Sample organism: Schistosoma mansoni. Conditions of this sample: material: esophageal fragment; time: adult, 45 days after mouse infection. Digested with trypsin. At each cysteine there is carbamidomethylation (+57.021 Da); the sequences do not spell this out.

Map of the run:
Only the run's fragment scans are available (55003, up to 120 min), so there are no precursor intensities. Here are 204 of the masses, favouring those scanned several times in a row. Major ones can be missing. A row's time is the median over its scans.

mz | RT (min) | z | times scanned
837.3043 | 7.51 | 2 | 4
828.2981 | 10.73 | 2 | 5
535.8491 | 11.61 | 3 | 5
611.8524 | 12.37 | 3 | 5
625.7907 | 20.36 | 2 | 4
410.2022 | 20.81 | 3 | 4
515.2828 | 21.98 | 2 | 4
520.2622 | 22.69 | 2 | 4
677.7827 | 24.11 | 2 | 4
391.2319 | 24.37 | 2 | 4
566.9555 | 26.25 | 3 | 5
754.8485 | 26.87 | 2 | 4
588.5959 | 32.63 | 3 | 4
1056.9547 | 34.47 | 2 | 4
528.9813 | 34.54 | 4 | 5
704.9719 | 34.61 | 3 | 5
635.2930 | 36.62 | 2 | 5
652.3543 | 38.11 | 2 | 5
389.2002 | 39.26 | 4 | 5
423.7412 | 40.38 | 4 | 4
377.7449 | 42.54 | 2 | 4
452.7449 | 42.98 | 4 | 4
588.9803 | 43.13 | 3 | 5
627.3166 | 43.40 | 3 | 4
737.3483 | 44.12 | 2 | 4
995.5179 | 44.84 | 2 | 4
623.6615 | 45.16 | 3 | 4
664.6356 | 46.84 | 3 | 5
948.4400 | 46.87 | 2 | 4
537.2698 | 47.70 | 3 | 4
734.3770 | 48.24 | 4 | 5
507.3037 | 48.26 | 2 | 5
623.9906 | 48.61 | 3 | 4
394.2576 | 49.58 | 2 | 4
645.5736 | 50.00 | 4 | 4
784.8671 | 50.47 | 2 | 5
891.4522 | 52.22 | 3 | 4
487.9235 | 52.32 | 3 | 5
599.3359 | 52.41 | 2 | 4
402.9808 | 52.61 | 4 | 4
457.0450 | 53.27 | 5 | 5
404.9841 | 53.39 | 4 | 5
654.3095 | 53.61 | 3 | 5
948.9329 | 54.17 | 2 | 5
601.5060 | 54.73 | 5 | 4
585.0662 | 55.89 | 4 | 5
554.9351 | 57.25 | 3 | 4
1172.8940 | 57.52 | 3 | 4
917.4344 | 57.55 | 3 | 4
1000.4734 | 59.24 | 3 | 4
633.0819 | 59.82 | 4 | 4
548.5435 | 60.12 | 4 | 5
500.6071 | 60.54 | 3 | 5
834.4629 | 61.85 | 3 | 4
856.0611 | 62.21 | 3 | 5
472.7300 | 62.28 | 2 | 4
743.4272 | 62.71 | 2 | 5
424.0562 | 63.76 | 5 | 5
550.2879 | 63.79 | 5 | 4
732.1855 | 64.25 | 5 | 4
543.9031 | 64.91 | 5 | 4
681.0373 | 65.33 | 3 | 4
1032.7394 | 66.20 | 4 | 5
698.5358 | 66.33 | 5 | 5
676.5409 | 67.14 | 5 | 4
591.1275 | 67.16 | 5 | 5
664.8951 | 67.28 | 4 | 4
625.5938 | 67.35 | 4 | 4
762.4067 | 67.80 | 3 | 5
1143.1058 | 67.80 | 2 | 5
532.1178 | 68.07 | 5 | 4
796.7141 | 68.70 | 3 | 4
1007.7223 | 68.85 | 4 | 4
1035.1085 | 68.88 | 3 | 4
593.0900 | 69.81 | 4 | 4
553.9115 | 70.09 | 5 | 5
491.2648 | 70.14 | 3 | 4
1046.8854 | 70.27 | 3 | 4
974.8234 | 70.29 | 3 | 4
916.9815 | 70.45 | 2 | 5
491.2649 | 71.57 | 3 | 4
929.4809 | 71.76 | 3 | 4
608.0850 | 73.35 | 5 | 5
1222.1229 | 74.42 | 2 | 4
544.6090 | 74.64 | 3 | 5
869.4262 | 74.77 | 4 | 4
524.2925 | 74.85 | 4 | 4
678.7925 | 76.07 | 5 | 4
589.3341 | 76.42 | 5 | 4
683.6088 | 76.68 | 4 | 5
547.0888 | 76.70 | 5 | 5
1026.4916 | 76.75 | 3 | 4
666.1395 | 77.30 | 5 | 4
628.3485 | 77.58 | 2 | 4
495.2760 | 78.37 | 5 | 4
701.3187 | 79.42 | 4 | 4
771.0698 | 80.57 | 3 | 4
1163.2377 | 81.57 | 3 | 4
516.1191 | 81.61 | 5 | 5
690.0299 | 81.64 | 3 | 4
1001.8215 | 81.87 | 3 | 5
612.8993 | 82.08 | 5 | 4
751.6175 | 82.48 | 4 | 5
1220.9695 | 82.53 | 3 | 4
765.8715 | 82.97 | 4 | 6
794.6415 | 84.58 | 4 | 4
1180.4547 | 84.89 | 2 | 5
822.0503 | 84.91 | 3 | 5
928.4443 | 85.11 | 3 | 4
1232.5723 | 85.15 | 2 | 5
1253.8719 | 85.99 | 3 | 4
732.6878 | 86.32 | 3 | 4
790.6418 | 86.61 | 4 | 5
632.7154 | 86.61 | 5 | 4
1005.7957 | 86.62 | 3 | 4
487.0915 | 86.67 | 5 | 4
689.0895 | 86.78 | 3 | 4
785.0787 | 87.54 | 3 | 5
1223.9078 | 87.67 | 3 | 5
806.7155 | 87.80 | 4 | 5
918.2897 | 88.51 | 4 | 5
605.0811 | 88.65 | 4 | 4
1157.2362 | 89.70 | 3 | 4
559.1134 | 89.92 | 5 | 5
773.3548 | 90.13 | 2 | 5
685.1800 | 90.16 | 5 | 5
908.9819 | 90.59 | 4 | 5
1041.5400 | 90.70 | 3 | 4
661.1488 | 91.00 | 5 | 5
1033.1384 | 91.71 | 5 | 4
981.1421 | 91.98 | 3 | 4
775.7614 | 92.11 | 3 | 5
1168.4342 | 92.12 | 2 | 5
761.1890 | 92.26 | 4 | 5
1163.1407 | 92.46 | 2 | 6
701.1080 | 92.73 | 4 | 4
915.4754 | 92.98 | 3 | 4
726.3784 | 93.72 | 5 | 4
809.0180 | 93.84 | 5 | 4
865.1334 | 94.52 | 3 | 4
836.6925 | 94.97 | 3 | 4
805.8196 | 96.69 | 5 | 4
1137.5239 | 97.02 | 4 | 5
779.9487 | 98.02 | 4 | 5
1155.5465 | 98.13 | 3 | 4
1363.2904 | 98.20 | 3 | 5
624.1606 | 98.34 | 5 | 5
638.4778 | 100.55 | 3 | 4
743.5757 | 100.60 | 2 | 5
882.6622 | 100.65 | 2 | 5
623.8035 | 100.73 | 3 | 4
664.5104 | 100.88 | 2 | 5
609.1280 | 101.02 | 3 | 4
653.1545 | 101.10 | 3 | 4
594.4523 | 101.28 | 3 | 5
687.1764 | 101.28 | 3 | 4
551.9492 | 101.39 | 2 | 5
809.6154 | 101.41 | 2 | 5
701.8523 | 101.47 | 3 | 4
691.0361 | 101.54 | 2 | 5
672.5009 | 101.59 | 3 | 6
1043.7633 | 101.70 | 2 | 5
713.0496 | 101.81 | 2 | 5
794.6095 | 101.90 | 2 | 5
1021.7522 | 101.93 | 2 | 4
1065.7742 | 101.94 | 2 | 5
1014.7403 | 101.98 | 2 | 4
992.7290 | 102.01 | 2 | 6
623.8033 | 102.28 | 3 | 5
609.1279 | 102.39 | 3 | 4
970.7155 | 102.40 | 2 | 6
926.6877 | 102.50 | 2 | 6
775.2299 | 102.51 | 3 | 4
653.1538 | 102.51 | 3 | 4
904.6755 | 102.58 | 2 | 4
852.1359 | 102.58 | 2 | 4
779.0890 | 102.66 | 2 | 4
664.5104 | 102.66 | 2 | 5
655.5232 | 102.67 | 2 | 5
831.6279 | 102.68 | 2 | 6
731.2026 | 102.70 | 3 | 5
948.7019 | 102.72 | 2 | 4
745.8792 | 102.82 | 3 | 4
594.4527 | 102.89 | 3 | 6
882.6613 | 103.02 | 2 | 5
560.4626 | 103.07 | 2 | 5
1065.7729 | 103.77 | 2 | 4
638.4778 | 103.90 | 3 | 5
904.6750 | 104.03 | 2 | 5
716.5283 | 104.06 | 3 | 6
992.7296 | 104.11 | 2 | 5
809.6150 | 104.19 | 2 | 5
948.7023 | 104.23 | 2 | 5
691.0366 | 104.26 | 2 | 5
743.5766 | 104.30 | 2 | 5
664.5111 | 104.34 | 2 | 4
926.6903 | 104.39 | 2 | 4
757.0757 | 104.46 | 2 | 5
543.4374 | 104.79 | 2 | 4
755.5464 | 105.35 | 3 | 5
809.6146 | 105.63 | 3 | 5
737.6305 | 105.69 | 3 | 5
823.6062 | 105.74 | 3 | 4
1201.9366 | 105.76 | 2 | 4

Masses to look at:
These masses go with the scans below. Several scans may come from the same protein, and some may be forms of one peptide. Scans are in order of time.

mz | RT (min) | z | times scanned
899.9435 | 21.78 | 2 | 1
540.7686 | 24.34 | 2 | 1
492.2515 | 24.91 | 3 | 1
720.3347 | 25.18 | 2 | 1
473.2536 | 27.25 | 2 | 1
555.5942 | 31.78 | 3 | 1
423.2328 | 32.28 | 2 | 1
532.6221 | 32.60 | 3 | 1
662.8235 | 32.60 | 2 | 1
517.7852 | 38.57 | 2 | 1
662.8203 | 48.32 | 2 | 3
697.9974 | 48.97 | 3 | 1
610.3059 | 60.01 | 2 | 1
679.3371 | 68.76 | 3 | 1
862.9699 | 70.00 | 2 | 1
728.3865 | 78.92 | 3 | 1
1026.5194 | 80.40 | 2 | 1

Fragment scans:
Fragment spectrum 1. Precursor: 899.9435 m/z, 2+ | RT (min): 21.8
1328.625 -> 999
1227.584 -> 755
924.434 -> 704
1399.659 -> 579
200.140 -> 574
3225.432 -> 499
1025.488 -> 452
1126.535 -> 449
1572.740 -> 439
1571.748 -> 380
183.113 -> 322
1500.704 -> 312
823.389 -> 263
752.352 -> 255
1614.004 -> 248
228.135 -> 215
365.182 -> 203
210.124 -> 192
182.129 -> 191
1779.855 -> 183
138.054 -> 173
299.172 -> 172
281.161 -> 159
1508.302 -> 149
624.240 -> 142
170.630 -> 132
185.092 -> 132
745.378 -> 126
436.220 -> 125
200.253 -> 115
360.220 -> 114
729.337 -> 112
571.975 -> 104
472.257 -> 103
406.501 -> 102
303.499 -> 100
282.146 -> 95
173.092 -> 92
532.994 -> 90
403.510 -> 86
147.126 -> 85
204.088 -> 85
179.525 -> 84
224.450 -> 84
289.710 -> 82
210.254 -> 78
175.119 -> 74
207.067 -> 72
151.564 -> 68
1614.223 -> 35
Peak assignments: 175.119 -> y1 +R | 436.220 -> y4 +SSS | 752.352 -> y8 | 823.389 -> y9 +A | 924.434 -> y10 +T | 1025.488 -> y11 +T | 1126.535 -> y12 +T | 1227.584 -> y13 +T | 1328.625 -> y14 +T | 1399.659 -> y15 +A | 1500.704 -> y16 +T | 1571.748 -> y17 +A | 228.135 -> b2 +QV | 299.172 -> b3 +A | 210.124 -> b2-H2O | 281.161 -> b3-H2O | 282.146 -> b3-NH3 | 200.140 -> a2 | 173.092 -> int AT | 1572.740 -> y17 M+1
Putative peptide: QVATATTTTTATTGGSSSR
Confidence in the match: 99%

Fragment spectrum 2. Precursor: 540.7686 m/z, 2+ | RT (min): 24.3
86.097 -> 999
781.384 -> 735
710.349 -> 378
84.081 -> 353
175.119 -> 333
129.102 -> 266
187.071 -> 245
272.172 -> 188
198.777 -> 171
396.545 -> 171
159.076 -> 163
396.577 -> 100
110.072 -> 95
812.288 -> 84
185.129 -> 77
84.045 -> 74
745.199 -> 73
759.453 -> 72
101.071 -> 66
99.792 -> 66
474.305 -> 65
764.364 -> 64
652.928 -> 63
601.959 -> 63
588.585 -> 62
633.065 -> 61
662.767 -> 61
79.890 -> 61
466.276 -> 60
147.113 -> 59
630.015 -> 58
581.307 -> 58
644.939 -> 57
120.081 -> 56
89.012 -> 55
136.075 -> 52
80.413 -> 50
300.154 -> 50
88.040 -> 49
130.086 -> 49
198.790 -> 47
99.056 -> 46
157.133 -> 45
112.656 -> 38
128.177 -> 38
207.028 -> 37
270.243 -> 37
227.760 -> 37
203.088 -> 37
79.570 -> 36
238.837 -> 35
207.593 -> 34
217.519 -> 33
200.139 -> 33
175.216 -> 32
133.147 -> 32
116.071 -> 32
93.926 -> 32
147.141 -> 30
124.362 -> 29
Peak assignments: 175.119 -> y1 +R | 466.276 -> y3 +YK | 581.307 -> y4 +D | 710.349 -> y5 +E | 781.384 -> y6 +A | 187.071 -> b2 +DA | 300.154 -> b3 +L | 764.364 -> y6-NH3 | 88.040 -> a1 | 159.076 -> a2 | 157.133 -> int AL-CO | 185.129 -> int AL | 84.045 -> imm E-H2O | 84.081 -> imm K-NH3 | 86.097 -> imm L/I | 136.075 -> imm Y
Putative peptide: DALAEDYKR
Confidence in the match: 99%

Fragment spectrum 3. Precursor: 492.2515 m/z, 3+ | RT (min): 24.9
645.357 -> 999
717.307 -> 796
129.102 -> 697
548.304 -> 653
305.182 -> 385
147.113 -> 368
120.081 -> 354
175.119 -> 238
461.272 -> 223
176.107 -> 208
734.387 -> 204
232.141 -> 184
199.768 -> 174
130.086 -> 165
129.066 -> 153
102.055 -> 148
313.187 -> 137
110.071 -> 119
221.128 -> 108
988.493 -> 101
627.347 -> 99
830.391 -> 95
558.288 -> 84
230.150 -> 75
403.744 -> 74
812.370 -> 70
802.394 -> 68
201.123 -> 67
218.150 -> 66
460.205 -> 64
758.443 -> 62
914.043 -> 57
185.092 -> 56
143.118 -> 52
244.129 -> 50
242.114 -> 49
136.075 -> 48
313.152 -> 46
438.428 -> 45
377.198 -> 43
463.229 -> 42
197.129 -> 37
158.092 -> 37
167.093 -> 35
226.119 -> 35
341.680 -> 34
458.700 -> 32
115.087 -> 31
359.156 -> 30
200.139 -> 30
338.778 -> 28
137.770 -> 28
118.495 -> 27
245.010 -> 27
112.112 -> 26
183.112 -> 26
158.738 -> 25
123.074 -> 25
Peak assignments: nothing assigned
Putative peptide: unidentified

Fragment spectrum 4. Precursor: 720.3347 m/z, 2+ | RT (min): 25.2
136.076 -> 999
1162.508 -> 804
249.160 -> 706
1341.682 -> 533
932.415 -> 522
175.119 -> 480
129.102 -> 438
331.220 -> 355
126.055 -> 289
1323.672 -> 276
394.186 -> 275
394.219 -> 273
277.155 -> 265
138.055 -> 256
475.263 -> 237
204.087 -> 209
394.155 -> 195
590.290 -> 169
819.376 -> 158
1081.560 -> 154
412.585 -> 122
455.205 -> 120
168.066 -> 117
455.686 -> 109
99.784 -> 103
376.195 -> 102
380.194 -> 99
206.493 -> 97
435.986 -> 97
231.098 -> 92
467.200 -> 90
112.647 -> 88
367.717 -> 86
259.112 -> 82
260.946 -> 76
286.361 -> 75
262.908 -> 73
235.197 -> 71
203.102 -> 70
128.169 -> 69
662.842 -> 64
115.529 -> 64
Peak assignments: 175.119 -> y1 +R | 376.195 -> y3 +NS | 475.263 -> y4 +V | 590.290 -> y5 +D | 932.415 -> y8 +NNN | 1162.508 -> y10 +TE | 277.155 -> b2 +YL | 249.160 -> a2 | 203.102 -> int TE-CO | 231.098 -> int TE | 136.076 -> imm Y
Putative peptide: YLTENNNDVNSR at M+1
Confidence in the match: 99%

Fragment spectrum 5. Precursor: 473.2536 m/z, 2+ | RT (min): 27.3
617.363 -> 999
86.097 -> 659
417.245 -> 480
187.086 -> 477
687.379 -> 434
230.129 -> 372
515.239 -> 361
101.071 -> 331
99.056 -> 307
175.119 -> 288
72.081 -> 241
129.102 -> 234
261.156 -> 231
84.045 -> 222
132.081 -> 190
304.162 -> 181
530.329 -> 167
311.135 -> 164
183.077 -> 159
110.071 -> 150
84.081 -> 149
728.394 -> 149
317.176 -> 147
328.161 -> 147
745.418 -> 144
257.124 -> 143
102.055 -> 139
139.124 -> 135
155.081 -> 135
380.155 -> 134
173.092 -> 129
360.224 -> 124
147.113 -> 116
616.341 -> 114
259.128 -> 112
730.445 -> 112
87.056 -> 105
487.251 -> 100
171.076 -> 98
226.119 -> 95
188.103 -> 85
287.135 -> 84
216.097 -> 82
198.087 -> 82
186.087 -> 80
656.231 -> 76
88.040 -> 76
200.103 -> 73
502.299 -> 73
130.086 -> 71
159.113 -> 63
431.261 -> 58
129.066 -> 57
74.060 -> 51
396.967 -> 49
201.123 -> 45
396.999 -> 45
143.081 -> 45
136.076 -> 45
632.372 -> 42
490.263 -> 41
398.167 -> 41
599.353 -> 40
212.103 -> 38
Peak assignments: 175.119 -> y1 +R | 304.162 -> y2 +E | 417.245 -> y3 +I | 530.329 -> y4 +I | 617.363 -> y5 +S | 745.418 -> y6 +Q | 287.135 -> y2-NH3 | 599.353 -> y5-H2O | 728.394 -> y6-NH3 | 183.077 -> b2-H2O | 311.135 -> b3-H2O | 398.167 -> b4-H2O | 102.055 -> a1 | 173.092 -> a2 | 84.045 -> imm E-H2O | 86.097 -> imm L/I | 101.071 -> imm Q
Putative peptide: EAQSIIER
Confidence in the match: 99%

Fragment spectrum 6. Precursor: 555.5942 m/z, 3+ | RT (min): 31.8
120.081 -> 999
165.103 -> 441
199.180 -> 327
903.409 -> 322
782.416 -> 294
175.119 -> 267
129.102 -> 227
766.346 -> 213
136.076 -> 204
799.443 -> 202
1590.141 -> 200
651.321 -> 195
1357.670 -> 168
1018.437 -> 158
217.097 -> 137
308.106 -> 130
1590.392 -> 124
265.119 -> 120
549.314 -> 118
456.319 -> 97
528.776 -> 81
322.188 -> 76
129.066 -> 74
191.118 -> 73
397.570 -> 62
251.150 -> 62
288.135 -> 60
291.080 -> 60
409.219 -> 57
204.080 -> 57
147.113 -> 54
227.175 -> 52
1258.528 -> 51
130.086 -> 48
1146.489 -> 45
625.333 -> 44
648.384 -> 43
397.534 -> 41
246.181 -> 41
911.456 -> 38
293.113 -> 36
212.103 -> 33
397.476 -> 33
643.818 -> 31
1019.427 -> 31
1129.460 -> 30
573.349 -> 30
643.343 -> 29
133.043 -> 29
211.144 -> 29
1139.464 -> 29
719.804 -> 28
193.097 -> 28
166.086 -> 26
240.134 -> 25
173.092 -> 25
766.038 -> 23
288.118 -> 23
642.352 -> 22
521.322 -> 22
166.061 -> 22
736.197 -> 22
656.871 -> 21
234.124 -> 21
Peak assignments: 175.119 -> y1 +R | 322.188 -> y2 +F | 409.219 -> y3 +S | 651.321 -> y5 +NQ | 766.346 -> y6 +D | 903.409 -> y7 +H | 1018.437 -> y8 +D | 1146.489 -> y9 +Q | 719.804 -> y11²⁺ +YE | 227.175 -> b2 +II | 1129.460 -> y9-NH3 | 199.180 -> a2 | 265.119 -> int YE-CO | 293.113 -> int YE | 120.081 -> imm F | 136.076 -> imm Y
Putative peptide: IIYEQDHDNQSFR
Confidence in the match: 99%

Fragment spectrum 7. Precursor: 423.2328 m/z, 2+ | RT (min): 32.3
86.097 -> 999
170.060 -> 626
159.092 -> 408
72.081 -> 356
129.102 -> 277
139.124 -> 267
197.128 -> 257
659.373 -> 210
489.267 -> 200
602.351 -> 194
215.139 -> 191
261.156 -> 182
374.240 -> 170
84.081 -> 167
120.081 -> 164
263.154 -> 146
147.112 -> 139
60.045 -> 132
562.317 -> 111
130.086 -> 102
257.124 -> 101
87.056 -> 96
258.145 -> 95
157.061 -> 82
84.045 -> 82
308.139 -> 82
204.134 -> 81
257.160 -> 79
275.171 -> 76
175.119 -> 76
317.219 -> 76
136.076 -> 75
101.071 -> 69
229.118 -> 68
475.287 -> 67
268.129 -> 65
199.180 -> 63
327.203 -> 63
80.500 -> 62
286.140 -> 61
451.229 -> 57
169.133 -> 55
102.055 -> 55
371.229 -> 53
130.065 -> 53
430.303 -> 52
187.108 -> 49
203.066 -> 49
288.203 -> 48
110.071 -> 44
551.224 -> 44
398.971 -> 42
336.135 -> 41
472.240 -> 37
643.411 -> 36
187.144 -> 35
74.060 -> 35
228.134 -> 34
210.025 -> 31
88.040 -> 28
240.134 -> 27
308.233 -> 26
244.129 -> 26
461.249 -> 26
Peak assignments: 147.112 -> y1 +K | 261.156 -> y2 +N | 374.240 -> y3 +I | 475.287 -> y4 +T | 562.317 -> y5 +S | 659.373 -> y6 +P | 129.102 -> y1-H2O | 130.086 -> y1-NH3 | 244.129 -> y2-NH3 | 268.129 -> int PST-H2O | 286.140 -> int PST | 60.045 -> imm S | 74.060 -> imm T | 84.081 -> imm K-NH3 | 86.097 -> imm L/I | 87.056 -> imm N | 159.092 -> imm W
Putative peptide: WPSTINK
Confidence in the match: 90%

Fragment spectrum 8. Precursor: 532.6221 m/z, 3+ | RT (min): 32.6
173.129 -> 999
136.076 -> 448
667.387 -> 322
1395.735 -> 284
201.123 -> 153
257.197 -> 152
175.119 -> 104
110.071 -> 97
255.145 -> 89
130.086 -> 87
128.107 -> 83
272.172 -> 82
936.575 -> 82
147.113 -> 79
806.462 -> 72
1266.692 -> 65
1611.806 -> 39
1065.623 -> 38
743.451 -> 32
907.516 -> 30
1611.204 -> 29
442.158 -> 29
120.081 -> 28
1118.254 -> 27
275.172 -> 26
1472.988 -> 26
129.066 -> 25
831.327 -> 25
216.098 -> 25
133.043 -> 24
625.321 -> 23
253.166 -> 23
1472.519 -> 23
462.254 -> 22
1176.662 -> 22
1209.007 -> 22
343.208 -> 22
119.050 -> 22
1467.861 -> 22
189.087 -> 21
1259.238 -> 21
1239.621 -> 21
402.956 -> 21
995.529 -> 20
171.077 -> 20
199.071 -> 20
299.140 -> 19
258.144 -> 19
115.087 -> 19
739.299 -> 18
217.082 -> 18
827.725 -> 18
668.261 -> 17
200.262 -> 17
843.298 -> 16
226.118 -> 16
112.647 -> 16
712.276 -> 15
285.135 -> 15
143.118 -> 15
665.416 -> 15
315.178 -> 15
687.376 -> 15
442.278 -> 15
Peak assignments: 175.119 -> y1 +R | 272.172 -> y2 +P | 343.208 -> y3 +A | 442.278 -> y4 +V | 667.387 -> y6 +PQ | 936.575 -> y8 +IR | 1266.692 -> y11 +SQD | 1395.735 -> y12 +E | 201.123 -> b2 +SI | 255.145 -> y2-NH3 | 806.462 -> y7-NH3 | 173.129 -> a2 | 189.087 -> int ES-CO | 199.071 -> int ES-H2O | 216.098 -> int SQ | 217.082 -> int ES | 226.118 -> int PQ
Putative peptide: SIESQDIRPQVAPR
Confidence in the match: 99%

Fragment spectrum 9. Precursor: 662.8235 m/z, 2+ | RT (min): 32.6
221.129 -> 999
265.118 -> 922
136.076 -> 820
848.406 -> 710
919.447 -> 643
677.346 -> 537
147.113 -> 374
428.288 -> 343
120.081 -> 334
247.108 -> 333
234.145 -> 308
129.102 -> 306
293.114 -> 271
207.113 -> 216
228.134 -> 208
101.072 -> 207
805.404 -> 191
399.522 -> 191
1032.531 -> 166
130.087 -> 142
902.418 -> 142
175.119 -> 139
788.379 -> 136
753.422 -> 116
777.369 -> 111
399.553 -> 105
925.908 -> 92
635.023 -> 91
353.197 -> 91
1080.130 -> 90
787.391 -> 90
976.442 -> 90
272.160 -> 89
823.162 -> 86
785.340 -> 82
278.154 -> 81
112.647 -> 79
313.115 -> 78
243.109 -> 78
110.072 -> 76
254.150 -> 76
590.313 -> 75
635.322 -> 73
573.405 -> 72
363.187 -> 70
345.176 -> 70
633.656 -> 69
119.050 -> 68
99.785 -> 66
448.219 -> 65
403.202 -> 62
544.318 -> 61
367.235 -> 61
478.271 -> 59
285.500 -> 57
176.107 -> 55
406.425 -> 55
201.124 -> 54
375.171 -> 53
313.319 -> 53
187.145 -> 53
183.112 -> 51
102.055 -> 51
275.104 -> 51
Peak assignments: 147.113 -> y1 +K | 234.145 -> y2 +S | 363.187 -> y3 +E | 590.313 -> y5 +NL | 677.346 -> y6 +S | 805.404 -> y7 +Q | 403.202 -> y7²⁺ | 919.447 -> y8 +N | 1032.531 -> y9 +L | 293.114 -> b2 +EY | 129.102 -> y1-H2O | 130.087 -> y1-NH3 | 345.176 -> y3-H2O | 787.391 -> y7-H2O | 788.379 -> y7-NH3 | 902.418 -> y8-NH3 | 275.104 -> b2-H2O | 102.055 -> a1 | 265.118 -> a2 | 228.134 -> int LN | 243.109 -> int NQ | 101.072 -> imm Q | 136.076 -> imm Y
Putative peptide: EYLNQSNLESK
Confidence in the match: 99%

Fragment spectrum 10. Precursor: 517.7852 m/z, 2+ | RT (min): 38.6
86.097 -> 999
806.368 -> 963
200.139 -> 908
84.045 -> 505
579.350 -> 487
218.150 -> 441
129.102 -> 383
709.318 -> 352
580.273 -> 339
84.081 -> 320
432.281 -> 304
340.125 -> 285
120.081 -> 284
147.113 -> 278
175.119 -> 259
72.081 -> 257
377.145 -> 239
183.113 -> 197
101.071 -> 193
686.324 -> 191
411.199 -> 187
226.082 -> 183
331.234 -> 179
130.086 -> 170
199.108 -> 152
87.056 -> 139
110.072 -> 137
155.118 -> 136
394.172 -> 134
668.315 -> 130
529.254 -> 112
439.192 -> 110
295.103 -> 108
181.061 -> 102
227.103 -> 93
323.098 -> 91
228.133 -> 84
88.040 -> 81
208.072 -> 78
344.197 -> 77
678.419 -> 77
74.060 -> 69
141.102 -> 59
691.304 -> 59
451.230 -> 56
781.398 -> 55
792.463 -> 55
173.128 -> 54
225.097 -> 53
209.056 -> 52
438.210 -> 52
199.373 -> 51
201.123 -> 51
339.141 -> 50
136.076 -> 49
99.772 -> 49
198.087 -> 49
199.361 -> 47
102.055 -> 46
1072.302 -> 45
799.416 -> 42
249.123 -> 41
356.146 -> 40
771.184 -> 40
Peak assignments: 147.113 -> y1 +K | 218.150 -> y2 +A | 331.234 -> y3 +I | 432.281 -> y4 +T | 579.350 -> y5 +F | 678.419 -> y6 +V | 792.463 -> y7 +N | 129.102 -> y1-H2O | 130.086 -> y1-NH3 | 200.139 -> y2-H2O | 201.123 -> y2-NH3 | 225.097 -> b2-H2O | 226.082 -> b2-NH3 | 339.141 -> b3-H2O | 340.125 -> b3-NH3 | 438.210 -> b4-H2O | 439.192 -> b4-NH3 | 686.324 -> b6-H2O | 799.416 -> b7-H2O | 101.071 -> a1 | 72.081 -> imm V | 74.060 -> imm T | 84.045 -> imm Q-NH3 | 84.081 -> imm K-NH3 | 86.097 -> imm L/I | 87.056 -> imm N | 120.081 -> imm F
Putative peptide: QNNVFTIAK
Confidence in the match: 99%
Looks chimeric with: NLPEEFER (2+), giving 175.119 -> y1 | 228.133 -> b2 | 451.230 -> y3 | 580.273 -> y4 | 709.318 -> y5 | 806.368 -> y6

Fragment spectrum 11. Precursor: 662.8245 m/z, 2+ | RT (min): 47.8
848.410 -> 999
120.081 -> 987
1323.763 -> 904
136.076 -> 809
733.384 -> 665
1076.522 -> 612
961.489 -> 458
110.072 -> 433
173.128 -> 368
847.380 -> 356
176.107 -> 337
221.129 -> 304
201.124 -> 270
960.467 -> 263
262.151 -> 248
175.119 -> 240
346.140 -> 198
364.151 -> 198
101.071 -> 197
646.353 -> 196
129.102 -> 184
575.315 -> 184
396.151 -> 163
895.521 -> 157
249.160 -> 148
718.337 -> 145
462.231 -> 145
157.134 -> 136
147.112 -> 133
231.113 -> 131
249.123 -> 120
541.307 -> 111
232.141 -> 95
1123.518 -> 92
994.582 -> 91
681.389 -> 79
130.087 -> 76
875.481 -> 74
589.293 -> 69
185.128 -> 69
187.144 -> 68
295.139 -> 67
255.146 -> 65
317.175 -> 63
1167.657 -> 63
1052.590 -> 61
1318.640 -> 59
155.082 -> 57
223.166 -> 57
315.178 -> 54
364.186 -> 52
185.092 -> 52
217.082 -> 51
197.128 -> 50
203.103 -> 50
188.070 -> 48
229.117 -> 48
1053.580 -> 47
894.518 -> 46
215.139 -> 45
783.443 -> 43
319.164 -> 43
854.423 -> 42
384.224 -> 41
Peak assignments: 175.119 -> y1 +R | 262.151 -> y2 +S | 462.231 -> y4 +AE | 575.315 -> y5 +I | 646.353 -> y6 +A | 733.384 -> y7 +S | 848.410 -> y8 +D | 961.489 -> y9 +L | 1076.522 -> y10 +D | 589.293 -> y11²⁺ +T | 249.123 -> b2 +FT | 364.151 -> b3 +D | 231.113 -> b2-H2O | 346.140 -> b3-H2O | 221.129 -> a2 | 157.134 -> int AI-CO | 185.128 -> int AI | 217.082 -> int TD | 229.117 -> int DL | 120.081 -> imm F
Putative peptide: FTDLDSAIAESR
Confidence in the match: 99%
Looks chimeric with: SLYIEEEVEGR (2+), giving 201.124 -> b2 | 232.141 -> y2 | 364.186 -> b3 | 718.337 -> y6 | 847.380 -> y7 | 960.467 -> y8

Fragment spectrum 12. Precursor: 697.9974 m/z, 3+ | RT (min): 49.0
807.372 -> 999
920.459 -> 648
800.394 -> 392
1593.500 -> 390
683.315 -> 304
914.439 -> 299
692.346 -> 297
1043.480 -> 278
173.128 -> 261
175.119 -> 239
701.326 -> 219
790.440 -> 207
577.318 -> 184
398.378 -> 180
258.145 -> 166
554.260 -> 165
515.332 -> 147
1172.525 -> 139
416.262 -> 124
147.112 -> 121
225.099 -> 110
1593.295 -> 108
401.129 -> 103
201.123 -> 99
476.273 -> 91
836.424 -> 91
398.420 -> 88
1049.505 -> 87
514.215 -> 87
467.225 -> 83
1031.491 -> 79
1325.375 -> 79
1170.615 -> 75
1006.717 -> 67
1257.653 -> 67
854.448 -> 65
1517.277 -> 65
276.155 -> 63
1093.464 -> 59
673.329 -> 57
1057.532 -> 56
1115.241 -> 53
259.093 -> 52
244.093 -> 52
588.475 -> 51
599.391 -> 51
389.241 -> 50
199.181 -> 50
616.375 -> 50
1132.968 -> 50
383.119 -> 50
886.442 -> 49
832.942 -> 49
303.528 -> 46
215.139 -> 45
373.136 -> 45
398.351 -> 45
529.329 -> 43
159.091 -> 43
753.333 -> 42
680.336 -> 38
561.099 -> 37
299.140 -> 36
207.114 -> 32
Peak assignments: 147.112 -> y1 +K | 276.155 -> y2 +E | 389.241 -> y3 +I | 476.273 -> y4 +S | 577.318 -> y5 +T | 692.346 -> y6 +D | 807.372 -> y7 +D | 920.459 -> y8 +L | 1049.505 -> y9 +E | 201.123 -> b2 +SL | 467.225 -> b4 +EH | 554.260 -> b5 +S | 701.326 -> b6 +F | 800.394 -> b7 +V | 914.439 -> b8 +N | 1043.480 -> b9 +E | 1172.525 -> b10 +E | 258.145 -> y2-H2O | 1031.491 -> y9-H2O | 683.315 -> b6-H2O | 173.128 -> a2 | 673.329 -> a6 | 886.442 -> a8 | 225.099 -> int HS | 244.093 -> int NE | 259.093 -> int EE | 373.136 -> int NEE
Putative peptide: SLEHSFVNEELDDTSIEK
Confidence in the match: 99%

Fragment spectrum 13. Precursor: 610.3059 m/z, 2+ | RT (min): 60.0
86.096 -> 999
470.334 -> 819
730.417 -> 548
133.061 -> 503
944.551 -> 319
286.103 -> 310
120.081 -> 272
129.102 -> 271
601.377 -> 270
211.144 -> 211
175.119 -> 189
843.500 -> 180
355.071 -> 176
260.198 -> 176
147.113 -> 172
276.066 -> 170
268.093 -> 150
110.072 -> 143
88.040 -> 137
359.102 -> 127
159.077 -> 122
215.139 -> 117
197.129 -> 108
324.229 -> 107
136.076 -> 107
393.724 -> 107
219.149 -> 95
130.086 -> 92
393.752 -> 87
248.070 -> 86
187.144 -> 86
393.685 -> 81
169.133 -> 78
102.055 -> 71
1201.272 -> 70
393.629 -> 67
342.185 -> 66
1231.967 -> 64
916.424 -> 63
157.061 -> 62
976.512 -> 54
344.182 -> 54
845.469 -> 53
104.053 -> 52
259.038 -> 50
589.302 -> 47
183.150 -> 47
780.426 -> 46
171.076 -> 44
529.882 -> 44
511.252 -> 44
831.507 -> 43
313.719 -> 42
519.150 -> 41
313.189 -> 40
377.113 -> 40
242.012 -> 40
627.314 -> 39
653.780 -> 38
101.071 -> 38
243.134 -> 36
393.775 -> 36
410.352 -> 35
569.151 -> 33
Peak assignments: 147.113 -> y1 +K | 260.198 -> y2 +L | 470.334 -> y4 +PL | 601.377 -> y5 +M | 730.417 -> y6 +E | 843.500 -> y7 +I | 944.551 -> y8 +T | 276.066 -> b2 +DC | 377.113 -> b3 +T | 129.102 -> y1-H2O | 130.086 -> y1-NH3 | 359.102 -> b3-H2O | 88.040 -> a1 | 248.070 -> a2 | 183.150 -> int PL-CO | 187.144 -> int TI-CO | 197.129 -> int TI-H2O | 211.144 -> int PL | 215.139 -> int TI | 243.134 -> int IE | 324.229 -> int PLL | 342.185 -> int MPL | 344.182 -> int TIE | 86.096 -> imm L/I | 102.055 -> imm E | 104.053 -> imm M
Putative peptide: DCTIEMPLLK
Confidence in the match: 99%

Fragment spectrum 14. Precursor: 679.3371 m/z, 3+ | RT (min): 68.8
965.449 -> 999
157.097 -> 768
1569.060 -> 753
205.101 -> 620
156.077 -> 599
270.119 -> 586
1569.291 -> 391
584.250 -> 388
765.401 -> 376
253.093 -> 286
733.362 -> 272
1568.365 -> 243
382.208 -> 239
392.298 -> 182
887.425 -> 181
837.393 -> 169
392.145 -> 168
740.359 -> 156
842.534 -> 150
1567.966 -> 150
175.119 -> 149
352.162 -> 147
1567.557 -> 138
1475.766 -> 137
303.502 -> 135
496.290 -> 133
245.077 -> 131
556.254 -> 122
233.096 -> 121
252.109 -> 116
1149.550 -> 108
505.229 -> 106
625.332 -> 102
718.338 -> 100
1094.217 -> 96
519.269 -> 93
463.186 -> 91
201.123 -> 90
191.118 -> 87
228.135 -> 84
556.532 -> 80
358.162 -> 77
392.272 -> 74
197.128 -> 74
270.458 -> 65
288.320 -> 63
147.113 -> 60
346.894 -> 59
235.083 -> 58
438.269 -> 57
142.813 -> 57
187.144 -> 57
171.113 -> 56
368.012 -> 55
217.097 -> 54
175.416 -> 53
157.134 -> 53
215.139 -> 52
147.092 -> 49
Peak assignments: 156.077 -> y1 +H | 270.119 -> y2 +N | 496.290 -> y4 +IL | 625.332 -> y5 +E | 740.359 -> y6 +D | 887.425 -> y7 +F | 233.096 -> b2 +TM | 584.250 -> b5 +DVH | 837.393 -> b8 +PGV | 965.449 -> b9 +Q | 252.109 -> y2-H2O | 253.093 -> y2-NH3 | 205.101 -> a2 | 556.254 -> a5 | 157.097 -> int GV | 228.135 -> int VQ | 245.077 -> int DE | 352.162 -> int DVH | 358.162 -> int DEI | 382.208 -> int PGVQ | 392.145 -> int FDE | 463.186 -> int AFDE | 505.229 -> int FDEI
Putative peptide: TMDVHPGVQLAFDEILNH
Confidence in the match: 99%

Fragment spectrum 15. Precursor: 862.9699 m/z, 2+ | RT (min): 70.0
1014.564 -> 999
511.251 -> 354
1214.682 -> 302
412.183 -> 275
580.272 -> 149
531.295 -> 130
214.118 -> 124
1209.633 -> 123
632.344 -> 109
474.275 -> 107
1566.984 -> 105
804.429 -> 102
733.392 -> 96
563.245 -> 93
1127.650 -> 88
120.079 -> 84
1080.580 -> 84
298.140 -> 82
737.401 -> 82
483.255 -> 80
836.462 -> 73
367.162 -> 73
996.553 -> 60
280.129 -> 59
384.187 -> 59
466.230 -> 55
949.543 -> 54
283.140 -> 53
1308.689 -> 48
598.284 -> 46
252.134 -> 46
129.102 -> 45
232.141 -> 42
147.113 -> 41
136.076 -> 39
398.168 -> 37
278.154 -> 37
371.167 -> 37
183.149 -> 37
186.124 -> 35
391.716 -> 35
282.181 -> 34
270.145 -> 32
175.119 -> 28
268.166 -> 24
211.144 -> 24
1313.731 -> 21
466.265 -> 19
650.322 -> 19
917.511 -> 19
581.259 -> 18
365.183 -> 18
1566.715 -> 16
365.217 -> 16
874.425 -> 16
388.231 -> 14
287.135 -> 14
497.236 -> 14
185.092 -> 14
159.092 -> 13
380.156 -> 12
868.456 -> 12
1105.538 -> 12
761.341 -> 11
Peak assignments: 147.113 -> y1 +K | 278.154 -> y2 +M | 474.275 -> y4 +PV | 531.295 -> y5 +G | 632.344 -> y6 +T | 733.392 -> y7 +T | 804.429 -> y8 +A | 917.511 -> y9 +L | 1014.564 -> y10 +P | 1127.650 -> y11 +L | 1214.682 -> y12 +S | 298.140 -> b3 +(pyro)-QSV | 412.183 -> b4 +N | 511.251 -> b5 +V | 598.284 -> b6 +S | 129.102 -> y1-H2O | 996.553 -> y10-H2O | 280.129 -> b3-H2O | 580.272 -> b6-H2O | 581.259 -> b6-NH3 | 270.145 -> a3 | 384.187 -> a4 | 483.255 -> a5 | 183.149 -> int LP-CO | 186.124 -> int VN-CO | 211.144 -> int LP | 214.118 -> int VN | 282.181 -> int PLA
Putative peptide: (pyro)-QSVNVSLPLATTGPVMK
Confidence in the match: 99%
Looks chimeric with: ETGQVEMLVSYVVNR (2+), giving 175.119 -> y1 | 388.231 -> y3 | 836.462 -> y7 | 949.543 -> y8 | 1209.633 -> y10

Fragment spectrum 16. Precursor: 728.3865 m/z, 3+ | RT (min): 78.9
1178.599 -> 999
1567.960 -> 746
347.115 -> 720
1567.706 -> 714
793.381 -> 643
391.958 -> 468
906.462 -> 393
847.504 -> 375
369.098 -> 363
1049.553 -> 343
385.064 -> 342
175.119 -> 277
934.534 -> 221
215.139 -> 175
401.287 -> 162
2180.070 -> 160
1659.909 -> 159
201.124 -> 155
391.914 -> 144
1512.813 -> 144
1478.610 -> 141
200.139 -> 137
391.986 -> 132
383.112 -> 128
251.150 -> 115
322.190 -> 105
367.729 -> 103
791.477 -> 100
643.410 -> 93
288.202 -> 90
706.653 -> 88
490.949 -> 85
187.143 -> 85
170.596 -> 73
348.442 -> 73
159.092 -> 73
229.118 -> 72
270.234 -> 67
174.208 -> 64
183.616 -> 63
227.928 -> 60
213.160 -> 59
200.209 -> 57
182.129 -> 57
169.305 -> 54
Peak assignments: 175.119 -> y1 +R | 288.202 -> y2 +L | 401.287 -> y3 +L | 643.410 -> y5 +LE | 847.504 -> y7 +GF | 934.534 -> y8 +S | 1049.553 -> y9 +D | 1178.599 -> y10 +E | 251.150 -> b2 +LH | 793.381 -> b7 | 906.462 -> b8 +L
Putative peptide: LHDIDAQLVEDSGFLELLR
Confidence in the match: 99%

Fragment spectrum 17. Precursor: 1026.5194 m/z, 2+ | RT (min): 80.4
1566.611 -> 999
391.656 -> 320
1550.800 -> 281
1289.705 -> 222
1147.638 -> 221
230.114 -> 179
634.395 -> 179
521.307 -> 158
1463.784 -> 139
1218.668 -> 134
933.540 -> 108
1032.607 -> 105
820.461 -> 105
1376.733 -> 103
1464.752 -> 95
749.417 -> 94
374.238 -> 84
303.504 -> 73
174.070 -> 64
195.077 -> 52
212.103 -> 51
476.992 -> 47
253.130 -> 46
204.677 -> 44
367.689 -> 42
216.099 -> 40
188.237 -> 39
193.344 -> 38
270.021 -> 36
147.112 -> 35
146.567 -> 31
Peak assignments: 147.112 -> y1 +K | 374.238 -> y4 +GGI | 521.307 -> y5 +F | 634.395 -> y6 +I | 749.417 -> y7 +D | 820.461 -> y8 +A | 933.540 -> y9 +L | 1032.607 -> y10 +V | 1147.638 -> y11 +D | 1218.668 -> y12 +A | 1289.705 -> y13 +A | 1376.733 -> y14 +S | 1463.784 -> y15 +S | 1550.800 -> y16 +S | 230.114 -> b2 +TQ | 212.103 -> b2-H2O | 216.099 -> int QS
Putative peptide: TQSGGASSSAADVLADIFGGIK
Confidence in the match: 99%

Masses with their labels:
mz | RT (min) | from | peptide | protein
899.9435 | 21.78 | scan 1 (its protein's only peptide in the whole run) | QVATATTTTTATTGGSSSR | HEAT repeat-containing protein 5B (A0A3Q0KPG9) (rests on one peptide)
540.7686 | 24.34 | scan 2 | DALAEDYKR | FHA domain-containing protein (A0A3Q0KGF2)
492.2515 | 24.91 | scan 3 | unknown | -
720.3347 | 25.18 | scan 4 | YLTENNNDVNSR at M+1 | PH domain-containing protein (A0A5K4FD33)
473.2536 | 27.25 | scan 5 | EAQSIIER | AP complex subunit beta (A0A3Q0KED0)
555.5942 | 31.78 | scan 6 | IIYEQDHDNQSFR | PH domain-containing protein (A0A5K4FD33)
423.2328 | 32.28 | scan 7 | WPSTINK | FHA domain-containing protein (A0A3Q0KGF2)
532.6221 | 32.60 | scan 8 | SIESQDIRPQVAPR | PH domain-containing protein (A0A5K4FD33)
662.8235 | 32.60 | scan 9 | EYLNQSNLESK | PH domain-containing protein (A0A5K4FD33)
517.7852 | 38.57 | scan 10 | QNNVFTIAK | AP complex subunit beta (A0A3Q0KED0)
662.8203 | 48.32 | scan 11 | FTDLDSAIAESR | PH domain-containing protein (A0A5K4FD33)
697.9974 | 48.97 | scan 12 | SLEHSFVNEELDDTSIEK | PH domain-containing protein (A0A5K4FD33)
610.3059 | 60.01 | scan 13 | DCTIEMPLLK | C-terminal-binding protein 2 (A0A3Q0KVC6)
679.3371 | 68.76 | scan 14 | TMDVHPGVQLAFDEILNH | AP complex subunit beta (A0A3Q0KED0)
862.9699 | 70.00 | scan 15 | (pyro)-QSVNVSLPLATTGPVMK | AP complex subunit beta (A0A3Q0KED0)
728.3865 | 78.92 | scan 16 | LHDIDAQLVEDSGFLELLR | AP complex subunit beta (A0A3Q0KED0)
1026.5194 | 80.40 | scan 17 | TQSGGASSSAADVLADIFGGIK | AP complex subunit beta (A0A3Q0KED0)

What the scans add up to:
- Scans 2 and 7: 2 peptides of FHA domain-containing protein (A0A3Q0KGF2). These scans cover residues 509-515 and 610-618 of its 684 residues.
- Scans 4, 6, 8, 9, 11 and 12: 6 peptides of PH domain-containing protein (A0A5K4FD33). These scans cover residues 366-377, 1175-1187, 1538-1549, 1920-1933, 2075-2085 and 2364-2381 of its 2626 residues.
- Scans 5, 10, 14, 15, 16 and 17: 6 peptides of AP complex subunit beta (A0A3Q0KED0). These scans cover residues 175-193, 266-273, 720-741, 825-841, 915-923 and 965-982 of its 982 residues.